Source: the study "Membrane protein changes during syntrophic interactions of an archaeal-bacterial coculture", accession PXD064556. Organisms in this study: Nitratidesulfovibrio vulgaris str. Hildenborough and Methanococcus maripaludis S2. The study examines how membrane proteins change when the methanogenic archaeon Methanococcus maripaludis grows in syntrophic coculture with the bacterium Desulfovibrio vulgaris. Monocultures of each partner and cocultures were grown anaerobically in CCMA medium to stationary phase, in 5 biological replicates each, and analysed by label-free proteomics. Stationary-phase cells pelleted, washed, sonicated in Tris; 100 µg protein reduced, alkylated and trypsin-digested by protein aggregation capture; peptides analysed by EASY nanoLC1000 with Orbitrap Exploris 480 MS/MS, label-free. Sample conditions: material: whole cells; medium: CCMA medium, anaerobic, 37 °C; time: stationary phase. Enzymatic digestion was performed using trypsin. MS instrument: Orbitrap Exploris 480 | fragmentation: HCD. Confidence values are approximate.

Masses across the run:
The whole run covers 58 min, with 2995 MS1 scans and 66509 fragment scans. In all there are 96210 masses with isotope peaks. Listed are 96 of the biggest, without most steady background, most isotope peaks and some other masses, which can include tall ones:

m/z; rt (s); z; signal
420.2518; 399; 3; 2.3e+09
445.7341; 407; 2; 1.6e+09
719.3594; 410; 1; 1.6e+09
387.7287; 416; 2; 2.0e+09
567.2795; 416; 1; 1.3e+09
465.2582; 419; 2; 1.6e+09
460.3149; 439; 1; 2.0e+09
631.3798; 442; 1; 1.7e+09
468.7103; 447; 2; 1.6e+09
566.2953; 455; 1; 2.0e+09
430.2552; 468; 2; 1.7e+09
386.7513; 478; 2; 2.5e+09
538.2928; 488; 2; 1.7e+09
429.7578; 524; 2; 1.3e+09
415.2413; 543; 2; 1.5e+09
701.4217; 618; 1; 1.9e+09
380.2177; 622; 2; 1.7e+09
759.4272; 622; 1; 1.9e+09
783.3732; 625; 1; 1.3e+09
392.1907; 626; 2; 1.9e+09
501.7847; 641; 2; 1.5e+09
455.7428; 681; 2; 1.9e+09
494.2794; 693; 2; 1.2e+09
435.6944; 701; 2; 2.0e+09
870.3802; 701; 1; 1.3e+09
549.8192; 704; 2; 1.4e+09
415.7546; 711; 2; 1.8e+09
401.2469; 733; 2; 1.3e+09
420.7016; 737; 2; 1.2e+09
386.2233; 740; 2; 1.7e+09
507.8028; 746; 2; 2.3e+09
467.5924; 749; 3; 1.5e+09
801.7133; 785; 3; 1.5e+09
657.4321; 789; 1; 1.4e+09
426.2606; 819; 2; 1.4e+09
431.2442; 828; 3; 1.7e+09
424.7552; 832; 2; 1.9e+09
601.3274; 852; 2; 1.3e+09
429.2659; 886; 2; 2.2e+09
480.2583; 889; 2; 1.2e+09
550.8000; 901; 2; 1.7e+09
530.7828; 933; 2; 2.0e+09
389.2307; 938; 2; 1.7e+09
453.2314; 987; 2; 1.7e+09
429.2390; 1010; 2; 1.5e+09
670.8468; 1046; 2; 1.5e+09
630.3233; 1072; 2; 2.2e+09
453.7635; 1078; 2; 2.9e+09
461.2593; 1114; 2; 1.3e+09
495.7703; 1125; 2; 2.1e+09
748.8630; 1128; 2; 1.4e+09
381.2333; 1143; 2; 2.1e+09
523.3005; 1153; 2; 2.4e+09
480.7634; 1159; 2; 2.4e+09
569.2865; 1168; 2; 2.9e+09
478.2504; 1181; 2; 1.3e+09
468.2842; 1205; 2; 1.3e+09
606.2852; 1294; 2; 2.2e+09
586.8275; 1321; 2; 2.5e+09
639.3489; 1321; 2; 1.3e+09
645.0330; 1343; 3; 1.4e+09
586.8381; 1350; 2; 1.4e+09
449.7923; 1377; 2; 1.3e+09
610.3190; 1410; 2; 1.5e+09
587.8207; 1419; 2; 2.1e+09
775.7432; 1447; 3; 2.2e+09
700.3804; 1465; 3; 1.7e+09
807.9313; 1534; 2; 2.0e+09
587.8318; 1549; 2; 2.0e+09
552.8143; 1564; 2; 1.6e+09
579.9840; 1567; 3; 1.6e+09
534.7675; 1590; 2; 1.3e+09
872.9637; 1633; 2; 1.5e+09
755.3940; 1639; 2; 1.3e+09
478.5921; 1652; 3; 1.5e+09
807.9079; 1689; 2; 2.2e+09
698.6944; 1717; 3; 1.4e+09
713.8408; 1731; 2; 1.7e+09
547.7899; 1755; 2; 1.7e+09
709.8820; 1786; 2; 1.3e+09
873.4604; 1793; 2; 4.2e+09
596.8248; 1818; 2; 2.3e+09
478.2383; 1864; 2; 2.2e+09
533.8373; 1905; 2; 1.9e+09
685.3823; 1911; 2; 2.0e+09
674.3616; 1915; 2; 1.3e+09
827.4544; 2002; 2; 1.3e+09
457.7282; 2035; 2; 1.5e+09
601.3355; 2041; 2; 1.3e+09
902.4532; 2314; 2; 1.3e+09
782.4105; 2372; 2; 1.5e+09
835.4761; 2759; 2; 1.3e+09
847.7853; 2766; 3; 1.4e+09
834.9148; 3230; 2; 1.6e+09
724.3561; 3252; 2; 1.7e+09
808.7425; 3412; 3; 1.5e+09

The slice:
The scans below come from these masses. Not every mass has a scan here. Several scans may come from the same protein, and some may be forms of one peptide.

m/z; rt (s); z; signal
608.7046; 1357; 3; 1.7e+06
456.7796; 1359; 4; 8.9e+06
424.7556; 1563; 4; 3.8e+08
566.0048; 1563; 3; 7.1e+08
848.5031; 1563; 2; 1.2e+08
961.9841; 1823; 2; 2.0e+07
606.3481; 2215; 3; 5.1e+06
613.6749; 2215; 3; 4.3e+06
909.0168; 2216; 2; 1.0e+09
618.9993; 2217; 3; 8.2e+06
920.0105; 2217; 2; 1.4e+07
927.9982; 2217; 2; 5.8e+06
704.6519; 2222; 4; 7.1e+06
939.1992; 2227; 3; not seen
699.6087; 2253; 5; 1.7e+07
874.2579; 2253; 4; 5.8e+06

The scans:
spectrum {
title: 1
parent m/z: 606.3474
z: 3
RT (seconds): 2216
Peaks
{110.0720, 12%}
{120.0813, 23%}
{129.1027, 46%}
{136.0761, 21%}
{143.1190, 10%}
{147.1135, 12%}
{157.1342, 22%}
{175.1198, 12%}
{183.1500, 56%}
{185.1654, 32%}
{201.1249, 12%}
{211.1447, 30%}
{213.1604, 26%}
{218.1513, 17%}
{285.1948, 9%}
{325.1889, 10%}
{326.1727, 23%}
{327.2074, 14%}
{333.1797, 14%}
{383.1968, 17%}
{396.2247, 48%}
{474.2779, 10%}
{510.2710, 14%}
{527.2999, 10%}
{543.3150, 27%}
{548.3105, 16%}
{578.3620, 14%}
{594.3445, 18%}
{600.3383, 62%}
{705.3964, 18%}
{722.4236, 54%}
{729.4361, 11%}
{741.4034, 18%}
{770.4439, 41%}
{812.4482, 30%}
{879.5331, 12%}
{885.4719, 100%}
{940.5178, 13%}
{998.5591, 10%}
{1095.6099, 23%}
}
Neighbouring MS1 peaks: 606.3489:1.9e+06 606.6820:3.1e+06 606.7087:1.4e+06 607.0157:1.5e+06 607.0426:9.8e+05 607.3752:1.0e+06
ID: VLNPLGQPIDGLGPLDAK (confidence 0.99)
Source protein: ATP synthase subunit alpha (atpA, Q72E02, Nitratidesulfovibrio vulgaris)
Fragment ions:
* 129.1027 = y1-H2O
* 147.1135 = y1
* 183.1500 = internal PL-CO
* 185.1654 = a2
* 201.1249 = y2-NH3
* 211.1447 = internal PL
* 213.1604 = b2
* 218.1513 = y2
* 325.1889 = internal LNP
* 326.1727 = internal PID
* 327.2074 = b3
* 333.1797 = y3
* 383.1968 = internal PIDG
* 396.2247 = internal PLGQ
* 543.3150 = y5
* 548.3105 = y11(2+)
* 600.3383 = y6
* 705.3964 = b7-NH3
* 722.4236 = b7
* 770.4439 = y8
* 885.4719 = y9
* 998.5591 = y10
* 1095.6099 = y11

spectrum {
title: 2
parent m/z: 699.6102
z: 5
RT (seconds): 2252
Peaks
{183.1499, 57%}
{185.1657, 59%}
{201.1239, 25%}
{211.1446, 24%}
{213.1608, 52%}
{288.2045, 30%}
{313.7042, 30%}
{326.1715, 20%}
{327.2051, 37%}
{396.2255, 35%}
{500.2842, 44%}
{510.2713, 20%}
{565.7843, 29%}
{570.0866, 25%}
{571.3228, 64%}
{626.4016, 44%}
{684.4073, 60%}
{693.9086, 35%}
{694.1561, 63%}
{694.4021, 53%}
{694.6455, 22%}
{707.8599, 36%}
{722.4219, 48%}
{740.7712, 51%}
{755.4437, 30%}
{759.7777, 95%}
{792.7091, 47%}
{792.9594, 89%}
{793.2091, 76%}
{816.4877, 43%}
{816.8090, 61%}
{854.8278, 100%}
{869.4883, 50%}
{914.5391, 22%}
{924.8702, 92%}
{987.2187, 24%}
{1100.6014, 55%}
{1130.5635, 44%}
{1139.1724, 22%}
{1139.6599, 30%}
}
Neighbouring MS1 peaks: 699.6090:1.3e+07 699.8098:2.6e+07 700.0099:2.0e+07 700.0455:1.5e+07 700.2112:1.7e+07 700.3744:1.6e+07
Compared with scan 1, this peptide measures about 1676.99 Da heavier. The peaks in common include scan 1's b2, b3 and b7.
ID: VLNPLGQPIDGLGPLDAKEFRPVELKAPGIIAR (confidence 0.90)
Source protein: ATP synthase subunit alpha (atpA, Q72E02, Nitratidesulfovibrio vulgaris)
Fragment ions:
* 185.1657 = a2
* 213.1608 = b2
* 313.7042 = y6(2+)
* 326.1715 = internal PID
* 327.2051 = b3
* 396.2255 = internal PLGQ
* 626.4016 = y6
* 722.4219 = b7
* 740.7712 = y20(3+)
* 759.7777 = y21(3+)
* 816.4877 = y23(3+)
* 854.8278 = y24(3+)
* 924.8702 = y26(3+)
* 1139.1724 = y21(2+)
Another precursor seems to contribute: GNDQVRFELAVNALAPDLR, 3+, precursor 700.05. Ions: y2 288.2045, y4 500.2842, y5 571.3228, y6 684.4073, y7 755.4437, y8 869.4883, b10 1130.5635

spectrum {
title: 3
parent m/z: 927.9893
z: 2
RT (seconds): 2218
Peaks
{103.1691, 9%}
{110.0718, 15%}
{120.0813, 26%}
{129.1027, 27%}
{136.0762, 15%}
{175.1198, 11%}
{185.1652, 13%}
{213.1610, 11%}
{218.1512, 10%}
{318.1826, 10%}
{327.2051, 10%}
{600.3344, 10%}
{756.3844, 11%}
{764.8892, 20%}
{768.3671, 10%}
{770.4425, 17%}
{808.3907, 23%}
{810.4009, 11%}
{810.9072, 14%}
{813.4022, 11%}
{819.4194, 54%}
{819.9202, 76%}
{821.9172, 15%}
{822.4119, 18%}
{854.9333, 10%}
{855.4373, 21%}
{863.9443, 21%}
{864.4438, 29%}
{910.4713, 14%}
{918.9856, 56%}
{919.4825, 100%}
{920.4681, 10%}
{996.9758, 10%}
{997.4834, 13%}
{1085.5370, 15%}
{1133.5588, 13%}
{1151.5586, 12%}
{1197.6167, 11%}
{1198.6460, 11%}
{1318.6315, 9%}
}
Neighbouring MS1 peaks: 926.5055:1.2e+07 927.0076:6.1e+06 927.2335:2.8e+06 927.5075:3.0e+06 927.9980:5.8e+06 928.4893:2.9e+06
ID: VLNPLGQPIDGLGPLDAK with a calcium ion in place of two protons (+37.947 Da); the site is not settled (confidence 0.40)
Source protein: ATP synthase subunit alpha (atpA, Q72E02, Nitratidesulfovibrio vulgaris), if the peptide is right
Fragment ions:
* 129.1027 = y1-H2O
* 185.1652 = a2
* 213.1610 = b2
* 218.1512 = y2
* 327.2051 = b3
* 600.3344 = y6
* 756.3844 = y15-NH3(2+)
* 764.8892 = y15(2+)
* 770.4425 = y8
* 813.4022 = y16-NH3(2+)
* 821.9172 = y16(2+)
* 822.4119 = y16(2+) 13C
* 918.9856 = precursor-H2O(2+)
* 919.4825 = precursor-NH3(2+)
* 1085.5370 = b10
* 1133.5588 = y11
* 1318.6315 = y13

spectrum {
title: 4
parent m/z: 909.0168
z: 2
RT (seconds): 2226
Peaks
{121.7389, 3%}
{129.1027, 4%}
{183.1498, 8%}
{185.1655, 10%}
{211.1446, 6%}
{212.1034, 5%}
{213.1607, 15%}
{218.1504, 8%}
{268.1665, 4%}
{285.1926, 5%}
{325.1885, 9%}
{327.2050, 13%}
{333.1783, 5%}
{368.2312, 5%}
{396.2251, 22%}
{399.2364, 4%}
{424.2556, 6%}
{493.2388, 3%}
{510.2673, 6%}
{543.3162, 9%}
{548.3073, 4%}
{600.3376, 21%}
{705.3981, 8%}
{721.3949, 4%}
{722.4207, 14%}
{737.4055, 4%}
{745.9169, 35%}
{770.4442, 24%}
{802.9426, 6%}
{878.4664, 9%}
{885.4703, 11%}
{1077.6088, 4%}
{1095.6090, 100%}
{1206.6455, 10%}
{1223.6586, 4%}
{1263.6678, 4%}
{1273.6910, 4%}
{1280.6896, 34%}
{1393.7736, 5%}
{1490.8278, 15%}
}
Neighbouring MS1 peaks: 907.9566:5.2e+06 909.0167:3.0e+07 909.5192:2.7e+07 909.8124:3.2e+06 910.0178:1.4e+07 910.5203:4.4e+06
Same neutral mass as scan 1, in a different charge state and at about the same time. Recurring here: that scan's y2, y3, y5, y6, y8, y9, y11 and y11(2+).
ID: VLNPLGQPIDGLGPLDAK (confidence 0.99)
Source protein: ATP synthase subunit alpha (atpA, Q72E02, Nitratidesulfovibrio vulgaris)
Fragment ions:
* 129.1027 = y1-H2O
* 183.1498 = internal PL-CO
* 185.1655 = a2
* 211.1446 = internal PL
* 212.1034 = internal NP
* 213.1607 = b2
* 218.1504 = y2
* 268.1665 = internal PLG
* 325.1885 = internal LNP
* 327.2050 = b3
* 333.1783 = y3
* 396.2251 = internal PLGQ
* 424.2556 = b4
* 543.3162 = y5
* 548.3073 = y11(2+)
* 600.3376 = y6
* 705.3981 = b7-NH3
* 722.4207 = b7
* 737.4055 = y15-NH3(2+)
* 745.9169 = y15(2+)
* 770.4442 = y8
* 802.9426 = y16(2+)
* 885.4703 = y9
* 1095.6090 = y11
* 1206.6455 = y12-NH3
* 1223.6586 = y12
* 1263.6678 = y13-NH3
* 1280.6896 = y13
* 1393.7736 = y14
* 1490.8278 = y15

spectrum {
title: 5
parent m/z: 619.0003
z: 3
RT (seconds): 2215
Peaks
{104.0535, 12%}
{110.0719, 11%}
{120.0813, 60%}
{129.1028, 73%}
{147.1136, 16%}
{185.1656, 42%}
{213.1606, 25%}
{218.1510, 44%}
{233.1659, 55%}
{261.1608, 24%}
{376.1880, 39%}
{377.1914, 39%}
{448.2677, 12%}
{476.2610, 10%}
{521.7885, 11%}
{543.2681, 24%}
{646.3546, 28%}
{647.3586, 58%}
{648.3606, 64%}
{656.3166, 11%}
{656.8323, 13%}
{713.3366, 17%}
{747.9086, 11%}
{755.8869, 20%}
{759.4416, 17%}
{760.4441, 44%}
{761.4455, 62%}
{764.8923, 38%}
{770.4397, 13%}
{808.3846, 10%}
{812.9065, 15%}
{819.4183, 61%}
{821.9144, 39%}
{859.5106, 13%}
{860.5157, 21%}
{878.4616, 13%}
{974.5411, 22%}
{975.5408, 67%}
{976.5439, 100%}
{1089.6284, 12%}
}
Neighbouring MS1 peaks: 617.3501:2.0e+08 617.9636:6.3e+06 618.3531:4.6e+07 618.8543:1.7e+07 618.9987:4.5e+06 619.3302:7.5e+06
ID: VLNPLGQPIDGLGPLDAK with a potassium ion in place of a proton (+37.956 Da) (unlocalised) (confidence 0.40)
Source protein: ATP synthase subunit alpha (atpA, Q72E02, Nitratidesulfovibrio vulgaris), if the peptide is right
Fragment ions:
* 129.1028 = y1-H2O
* 147.1136 = y1
* 185.1656 = a2
* 213.1606 = b2
* 218.1510 = y2
* 755.8869 = y15-H2O(2+)
* 764.8923 = y15(2+)
* 770.4397 = y8
* 812.9065 = y16-H2O(2+)
* 821.9144 = y16(2+)
* 878.4616 = y17(2+)

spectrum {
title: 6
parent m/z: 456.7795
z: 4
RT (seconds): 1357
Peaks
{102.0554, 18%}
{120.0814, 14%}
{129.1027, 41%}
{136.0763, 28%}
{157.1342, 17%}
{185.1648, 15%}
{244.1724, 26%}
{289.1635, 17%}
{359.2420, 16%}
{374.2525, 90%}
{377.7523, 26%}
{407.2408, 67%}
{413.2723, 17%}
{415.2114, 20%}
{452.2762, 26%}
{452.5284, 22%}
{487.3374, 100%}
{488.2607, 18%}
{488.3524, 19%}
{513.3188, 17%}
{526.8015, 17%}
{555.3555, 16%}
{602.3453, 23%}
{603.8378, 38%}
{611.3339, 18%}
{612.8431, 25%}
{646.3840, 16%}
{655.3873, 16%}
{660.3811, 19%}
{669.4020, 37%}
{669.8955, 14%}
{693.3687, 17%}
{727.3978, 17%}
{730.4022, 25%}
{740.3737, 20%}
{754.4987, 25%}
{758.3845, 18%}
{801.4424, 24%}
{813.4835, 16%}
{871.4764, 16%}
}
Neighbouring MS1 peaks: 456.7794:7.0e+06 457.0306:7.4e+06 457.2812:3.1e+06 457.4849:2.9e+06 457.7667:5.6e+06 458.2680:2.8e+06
ID: EFRPVELKAPGIIARK (confidence 0.90)
Source protein: ATP synthase subunit alpha (atpA, Q72E02, Nitratidesulfovibrio vulgaris)
Fragment ions:
* 102.0554 = a1
* 120.0814 = F immonium
* 129.1027 = y1-H2O
* 244.1724 = y4(2+)
* 374.2525 = y3
* 377.7523 = y7(2+)
* 413.2723 = y8(2+)
* 415.2114 = b3-H2O
* 452.2762 = precursor-H2O(4+)
* 452.5284 = precursor-H2O(4+) 13C
* 487.3374 = y4
* 526.8015 = b9-H2O(2+)
* 603.8378 = b11-H2O(2+)
* 611.3339 = b5-H2O
* 612.8431 = b11(2+)
* 660.3811 = b12-H2O(2+)
* 740.3737 = b6-H2O
* 754.4987 = y7
* 758.3845 = b6
* 871.4764 = b7

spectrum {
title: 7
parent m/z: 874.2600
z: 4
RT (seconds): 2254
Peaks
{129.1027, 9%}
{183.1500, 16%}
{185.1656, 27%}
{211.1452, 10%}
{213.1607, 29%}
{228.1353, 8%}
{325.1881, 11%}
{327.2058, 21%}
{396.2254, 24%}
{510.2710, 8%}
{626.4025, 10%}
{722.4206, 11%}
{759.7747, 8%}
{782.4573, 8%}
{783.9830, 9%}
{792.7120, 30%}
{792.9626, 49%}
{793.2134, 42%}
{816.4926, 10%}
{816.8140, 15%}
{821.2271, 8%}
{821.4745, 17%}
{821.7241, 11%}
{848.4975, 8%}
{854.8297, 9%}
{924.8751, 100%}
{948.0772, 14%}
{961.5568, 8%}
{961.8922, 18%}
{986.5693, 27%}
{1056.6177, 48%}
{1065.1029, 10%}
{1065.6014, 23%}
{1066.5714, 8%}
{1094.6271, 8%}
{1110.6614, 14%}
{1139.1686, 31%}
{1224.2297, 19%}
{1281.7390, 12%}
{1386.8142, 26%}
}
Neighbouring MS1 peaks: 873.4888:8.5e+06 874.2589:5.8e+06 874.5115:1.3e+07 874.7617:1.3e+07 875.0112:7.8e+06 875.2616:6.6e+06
Same neutral mass as scan 2, at another charge and at about the same time. Shared peaks include that scan's b3, b7, y6, y21(2+), y21(3+), y23(3+), y24(3+) and y26(3+).
ID: VLNPLGQPIDGLGPLDAKEFRPVELKAPGIIAR (confidence 0.90)
Source protein: ATP synthase subunit alpha (atpA, Q72E02, Nitratidesulfovibrio vulgaris)
Fragment ions:
* 183.1500 = internal PL-CO
* 185.1656 = a2
* 211.1452 = internal PL
* 213.1607 = b2
* 228.1353 = internal LN
* 325.1881 = internal LNP
* 327.2058 = b3
* 396.2254 = internal PLGQ
* 626.4025 = y6
* 722.4206 = b7
* 759.7747 = y21(3+)
* 783.9830 = y14(2+)
* 792.7120 = y30(4+)
* 792.9626 = y30(4+) 13C
* 793.2134 = y30(4+) 13C2
* 816.4926 = y23(3+)
* 821.2271 = y31(4+)
* 821.4745 = y31(4+) 13C
* 821.7241 = y31(4+) 13C2
* 848.4975 = y15(2+)
* 854.8297 = y24(3+)
* 924.8751 = y26(3+)
* 948.0772 = y17(2+)
* 986.5693 = y28(3+)
* 1056.6177 = y30(3+)
* 1094.6271 = y31(3+)
* 1110.6614 = y20(2+)
* 1139.1686 = y21(2+)
* 1224.2297 = y23(2+)
* 1281.7390 = y24(2+)
* 1386.8142 = y26(2+)

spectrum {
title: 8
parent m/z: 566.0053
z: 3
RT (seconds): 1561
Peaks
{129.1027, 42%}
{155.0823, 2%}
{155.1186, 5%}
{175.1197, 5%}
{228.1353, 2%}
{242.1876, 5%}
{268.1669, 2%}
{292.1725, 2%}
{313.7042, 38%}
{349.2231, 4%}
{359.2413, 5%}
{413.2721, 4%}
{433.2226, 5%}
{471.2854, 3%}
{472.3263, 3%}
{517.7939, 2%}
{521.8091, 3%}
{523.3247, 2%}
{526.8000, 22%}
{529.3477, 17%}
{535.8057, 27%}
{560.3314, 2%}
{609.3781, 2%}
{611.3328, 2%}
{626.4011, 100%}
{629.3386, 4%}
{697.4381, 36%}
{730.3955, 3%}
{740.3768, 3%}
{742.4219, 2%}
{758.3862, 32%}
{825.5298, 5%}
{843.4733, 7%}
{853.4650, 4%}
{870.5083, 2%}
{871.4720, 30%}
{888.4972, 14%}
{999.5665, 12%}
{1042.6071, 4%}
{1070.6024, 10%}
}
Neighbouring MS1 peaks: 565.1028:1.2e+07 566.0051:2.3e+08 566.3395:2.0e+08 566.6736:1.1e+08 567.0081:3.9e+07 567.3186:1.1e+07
Against scan 6, the neutral mass is about 128.09 Da lighter. Shared peaks include scan 6's b6 and b7. Shifted by that mass, divided by the ion's charge: that scan's y4 to 359.2413 (y3 here), y7 to 626.4011 (y6 here), y7(2+) to 313.7042 (y6(2+) here), y8(2+) to 349.2231 (y7(2+) here).
ID: EFRPVELKAPGIIAR (confidence 0.99)
Source protein: ATP synthase subunit alpha (atpA, Q72E02, Nitratidesulfovibrio vulgaris)
Fragment ions:
* 155.0823 = internal PG
* 175.1197 = y1
* 242.1876 = internal LK
* 268.1669 = internal PGI
* 313.7042 = y6(2+)
* 349.2231 = y7(2+)
* 359.2413 = y3
* 413.2721 = y8(2+)
* 433.2226 = b3
* 472.3263 = y4
* 526.8000 = b9-H2O(2+)
* 529.3477 = y5
* 535.8057 = b9(2+)
* 560.3314 = precursor-NH3(3+)
* 609.3781 = y6-NH3
* 611.3328 = b5-H2O
* 626.4011 = y6
* 629.3386 = b5
* 697.4381 = y7
* 730.3955 = a6
* 740.3768 = b6-H2O
* 758.3862 = b6
* 825.5298 = y8
* 843.4733 = a7
* 853.4650 = b7-H2O
* 871.4720 = b7
* 999.5665 = b8
* 1042.6071 = a9
* 1070.6024 = b9

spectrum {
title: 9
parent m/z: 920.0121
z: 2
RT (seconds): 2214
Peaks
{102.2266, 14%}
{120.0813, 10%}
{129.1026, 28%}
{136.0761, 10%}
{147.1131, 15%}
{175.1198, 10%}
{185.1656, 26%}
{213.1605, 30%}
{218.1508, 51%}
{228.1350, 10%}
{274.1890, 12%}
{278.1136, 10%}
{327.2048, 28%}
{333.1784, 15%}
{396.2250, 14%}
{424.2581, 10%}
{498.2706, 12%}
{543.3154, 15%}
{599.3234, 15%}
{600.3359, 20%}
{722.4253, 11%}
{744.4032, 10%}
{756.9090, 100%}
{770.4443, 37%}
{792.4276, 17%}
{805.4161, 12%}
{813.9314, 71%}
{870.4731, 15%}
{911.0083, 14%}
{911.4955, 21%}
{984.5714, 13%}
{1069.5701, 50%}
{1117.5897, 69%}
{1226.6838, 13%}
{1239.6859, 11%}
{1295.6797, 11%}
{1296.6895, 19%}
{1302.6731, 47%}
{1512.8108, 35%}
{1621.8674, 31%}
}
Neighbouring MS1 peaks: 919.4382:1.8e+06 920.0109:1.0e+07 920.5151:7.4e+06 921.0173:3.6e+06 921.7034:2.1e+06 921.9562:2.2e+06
Compared with scan 1, the neutral mass is about 21.99 Da heavier. The peaks in common include scan 1's b3, b7, y1, y2, y3, y5, y6 and y8. Shifted by that mass: scan 1's y11 to 1117.5897.
ID: VLNPLGQPIDGLGPLDAK plus a sodium ion in place of a proton (+21.982 Da), site not determined (confidence 0.90)
Source protein: ATP synthase subunit alpha (atpA, Q72E02, Nitratidesulfovibrio vulgaris)
Fragment ions:
* 129.1026 = y1-H2O
* 147.1131 = y1
* 185.1656 = a2
* 213.1605 = b2
* 218.1508 = y2
* 228.1350 = internal LN
* 327.2048 = b3
* 333.1784 = y3
* 396.2250 = internal PLGQ
* 424.2581 = b4
* 543.3154 = y5
* 600.3359 = y6
* 722.4253 = b7
* 756.9090 = y15(2+)
* 770.4443 = y8
* 805.4161 = y16-NH3(2+)
* 813.9314 = y16(2+)
* 870.4731 = y17(2+)
* 911.0083 = precursor-H2O(2+)
* 911.4955 = precursor-NH3(2+)
* 1069.5701 = b10
* 1117.5897 = y11
* 1239.6859 = b12
* 1296.6895 = b13
* 1302.6731 = y13
* 1512.8108 = y15
* 1621.8674 = b16

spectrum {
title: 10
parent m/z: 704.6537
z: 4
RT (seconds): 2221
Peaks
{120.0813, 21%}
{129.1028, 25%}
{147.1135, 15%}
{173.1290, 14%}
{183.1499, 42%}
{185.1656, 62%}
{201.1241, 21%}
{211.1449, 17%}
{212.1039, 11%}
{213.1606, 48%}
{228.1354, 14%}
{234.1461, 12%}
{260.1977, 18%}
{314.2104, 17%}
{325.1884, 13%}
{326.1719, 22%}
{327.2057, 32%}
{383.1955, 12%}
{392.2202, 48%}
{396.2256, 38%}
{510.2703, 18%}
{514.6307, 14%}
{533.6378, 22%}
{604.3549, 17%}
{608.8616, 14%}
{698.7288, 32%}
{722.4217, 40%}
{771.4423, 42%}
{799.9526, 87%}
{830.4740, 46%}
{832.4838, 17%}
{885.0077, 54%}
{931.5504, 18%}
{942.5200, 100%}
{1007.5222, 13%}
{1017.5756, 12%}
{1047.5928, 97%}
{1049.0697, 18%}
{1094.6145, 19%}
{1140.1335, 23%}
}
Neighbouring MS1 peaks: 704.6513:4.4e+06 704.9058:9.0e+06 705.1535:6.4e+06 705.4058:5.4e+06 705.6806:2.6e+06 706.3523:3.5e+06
Relative to scan 7, this peptide measures about 678.43 Da lighter. Shared peaks include that scan's b2, b3 and b7. Shifted by that mass, divided by the ion's charge: that scan's y17(2+) to 608.8616 (y10(2+) here), y20(2+) to 771.4423 (y13(2+) here), y21(2+) to 799.9526 (y14(2+) here), y21(3+) to 533.6378 (y14(3+) here), y23(2+) to 885.0077 (y16(2+) here).
ID: VLNPLGQPIDGLGPLDAKEFRPVELK (confidence 0.90)
Source protein: ATP synthase subunit alpha (atpA, Q72E02, Nitratidesulfovibrio vulgaris)
Fragment ions:
* 120.0813 = F immonium
* 129.1028 = y1-H2O
* 147.1135 = y1
* 183.1499 = internal PL-CO
* 185.1656 = a2
* 211.1449 = internal PL
* 212.1039 = internal NP
* 213.1606 = b2
* 228.1354 = internal LN
* 260.1977 = y2
* 325.1884 = internal LNP
* 326.1719 = internal PID
* 327.2057 = b3
* 383.1955 = internal PIDG
* 396.2256 = internal PLGQ
* 514.6307 = y13(3+)
* 533.6378 = y14(3+)
* 608.8616 = y10(2+)
* 698.7288 = y19(3+)
* 722.4217 = b7
* 771.4423 = y13(2+)
* 799.9526 = y14(2+)
* 830.4740 = y23(3+)
* 885.0077 = y16(2+)
* 942.5200 = y17(2+)
* 1017.5756 = y8
* 1047.5928 = b10
* 1140.1335 = y21(2+)

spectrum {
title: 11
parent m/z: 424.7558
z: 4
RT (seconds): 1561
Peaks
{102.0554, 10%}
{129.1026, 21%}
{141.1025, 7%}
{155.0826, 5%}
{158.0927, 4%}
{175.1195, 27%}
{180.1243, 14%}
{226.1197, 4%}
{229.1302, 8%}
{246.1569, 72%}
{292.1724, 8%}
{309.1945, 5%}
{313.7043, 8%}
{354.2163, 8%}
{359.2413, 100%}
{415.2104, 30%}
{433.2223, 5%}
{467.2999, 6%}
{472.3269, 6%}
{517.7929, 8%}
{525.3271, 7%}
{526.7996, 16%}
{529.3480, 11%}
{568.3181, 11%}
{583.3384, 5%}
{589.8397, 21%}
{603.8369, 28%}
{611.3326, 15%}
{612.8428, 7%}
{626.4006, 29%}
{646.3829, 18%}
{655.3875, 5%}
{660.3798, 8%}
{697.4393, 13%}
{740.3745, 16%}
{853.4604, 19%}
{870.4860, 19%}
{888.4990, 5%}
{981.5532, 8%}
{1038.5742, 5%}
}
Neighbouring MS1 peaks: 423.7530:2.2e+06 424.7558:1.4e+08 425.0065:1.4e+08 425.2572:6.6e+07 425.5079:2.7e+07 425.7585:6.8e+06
Same neutral mass as scan 8, at another charge and at about the same time. Recurring here: scan 8's b3, y1, y3, y4, y5, y6, y6(2+) and y7.
ID: EFRPVELKAPGIIAR (confidence 0.99)
Source protein: ATP synthase subunit alpha (atpA, Q72E02, Nitratidesulfovibrio vulgaris)
Fragment ions:
* 102.0554 = a1
* 155.0826 = internal PG
* 158.0927 = y1-NH3
* 175.1195 = y1
* 180.1243 = y3(2+)
* 226.1197 = internal APG
* 229.1302 = y2-NH3
* 246.1569 = y2
* 313.7043 = y6(2+)
* 354.2163 = internal KAPG
* 359.2413 = y3
* 415.2104 = b3-H2O
* 433.2223 = b3
* 472.3269 = y4
* 525.3271 = y10-H2O(2+)
* 526.7996 = b9-H2O(2+)
* 529.3480 = y5
* 603.8369 = b11-H2O(2+)
* 611.3326 = b5-H2O
* 612.8428 = b11(2+)
* 626.4006 = y6
* 660.3798 = b12-H2O(2+)
* 697.4393 = y7
* 740.3745 = b6-H2O
* 853.4604 = b7-H2O
* 981.5532 = b8-H2O

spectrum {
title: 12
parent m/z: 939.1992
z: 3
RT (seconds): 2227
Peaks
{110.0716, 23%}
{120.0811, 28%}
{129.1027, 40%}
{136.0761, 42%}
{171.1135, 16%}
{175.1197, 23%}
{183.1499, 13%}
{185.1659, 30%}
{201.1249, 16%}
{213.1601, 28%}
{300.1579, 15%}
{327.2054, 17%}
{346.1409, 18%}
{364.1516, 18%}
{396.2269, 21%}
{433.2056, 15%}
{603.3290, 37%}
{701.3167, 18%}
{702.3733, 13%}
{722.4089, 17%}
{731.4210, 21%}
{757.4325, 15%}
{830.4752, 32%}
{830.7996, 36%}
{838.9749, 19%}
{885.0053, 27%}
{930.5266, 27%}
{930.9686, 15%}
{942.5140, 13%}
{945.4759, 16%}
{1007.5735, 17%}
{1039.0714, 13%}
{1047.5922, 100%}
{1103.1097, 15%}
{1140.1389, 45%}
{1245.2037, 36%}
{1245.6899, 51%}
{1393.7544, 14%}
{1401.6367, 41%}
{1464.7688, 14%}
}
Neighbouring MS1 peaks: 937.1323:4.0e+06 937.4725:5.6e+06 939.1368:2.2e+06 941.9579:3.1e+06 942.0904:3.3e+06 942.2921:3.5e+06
Same neutral mass as scan 10, at another charge and at about the same time. Shared peaks include scan 10's b2, b3, b7, b10, y16(2+), y17(2+) and y21(2+).
ID: VLNPLGQPIDGLGPLDAKEFRPVELK (confidence 0.60)
Source protein: ATP synthase subunit alpha (atpA, Q72E02, Nitratidesulfovibrio vulgaris), if the peptide is right
Fragment ions:
* 120.0811 = F immonium
* 129.1027 = y1-H2O
* 185.1659 = a2
* 213.1601 = b2
* 300.1579 = internal LDA
* 327.2054 = b3
* 396.2269 = internal PLGQ
* 722.4089 = b7
* 885.0053 = y16(2+)
* 942.5140 = y17(2+)
* 1039.0714 = y19-NH3(2+)
* 1047.5922 = b10
* 1103.1097 = y20-NH3(2+)
* 1140.1389 = y21(2+)
* 1245.2037 = y23(2+)

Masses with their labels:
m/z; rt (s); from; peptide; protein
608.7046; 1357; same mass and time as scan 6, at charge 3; EFRPVELKAPGIIARK; atpA
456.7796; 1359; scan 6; EFRPVELKAPGIIARK; atpA
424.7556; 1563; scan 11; EFRPVELKAPGIIAR; atpA
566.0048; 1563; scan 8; EFRPVELKAPGIIAR; atpA
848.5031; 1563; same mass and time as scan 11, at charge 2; EFRPVELKAPGIIAR; atpA
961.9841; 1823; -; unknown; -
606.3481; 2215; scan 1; VLNPLGQPIDGLGPLDAK; atpA
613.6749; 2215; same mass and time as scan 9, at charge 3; VLNPLGQPIDGLGPLDAK plus a sodium ion in place of a proton (+21.982 Da), site not determined; atpA
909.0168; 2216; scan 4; VLNPLGQPIDGLGPLDAK; atpA
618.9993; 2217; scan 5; VLNPLGQPIDGLGPLDAK plus a potassium ion in place of a proton (+37.956 Da), site not determined (only a guess); atpA, if the peptide is right
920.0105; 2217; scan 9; VLNPLGQPIDGLGPLDAK plus a sodium ion in place of a proton (+21.982 Da), site not determined; atpA
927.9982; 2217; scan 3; VLNPLGQPIDGLGPLDAK and a calcium ion in place of two protons (+37.947 Da), position not fixed by the fragments (only a guess); atpA, if the peptide is right
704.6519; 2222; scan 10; VLNPLGQPIDGLGPLDAKEFRPVELK; atpA
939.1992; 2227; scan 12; VLNPLGQPIDGLGPLDAKEFRPVELK (uncertain); atpA, if the peptide is right
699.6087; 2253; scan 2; VLNPLGQPIDGLGPLDAKEFRPVELKAPGIIAR; atpA
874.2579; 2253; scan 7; VLNPLGQPIDGLGPLDAKEFRPVELKAPGIIAR; atpA

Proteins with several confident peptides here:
- Scans 1, 2, 4, 6, 7, 8, 9, 10 and 11: 5 peptides of ATP synthase subunit alpha (atpA, Q72E02, Nitratidesulfovibrio vulgaris). These scans cover residues 107-140 of its 502 residues. Scans 3, 5 and 12 may belong here too.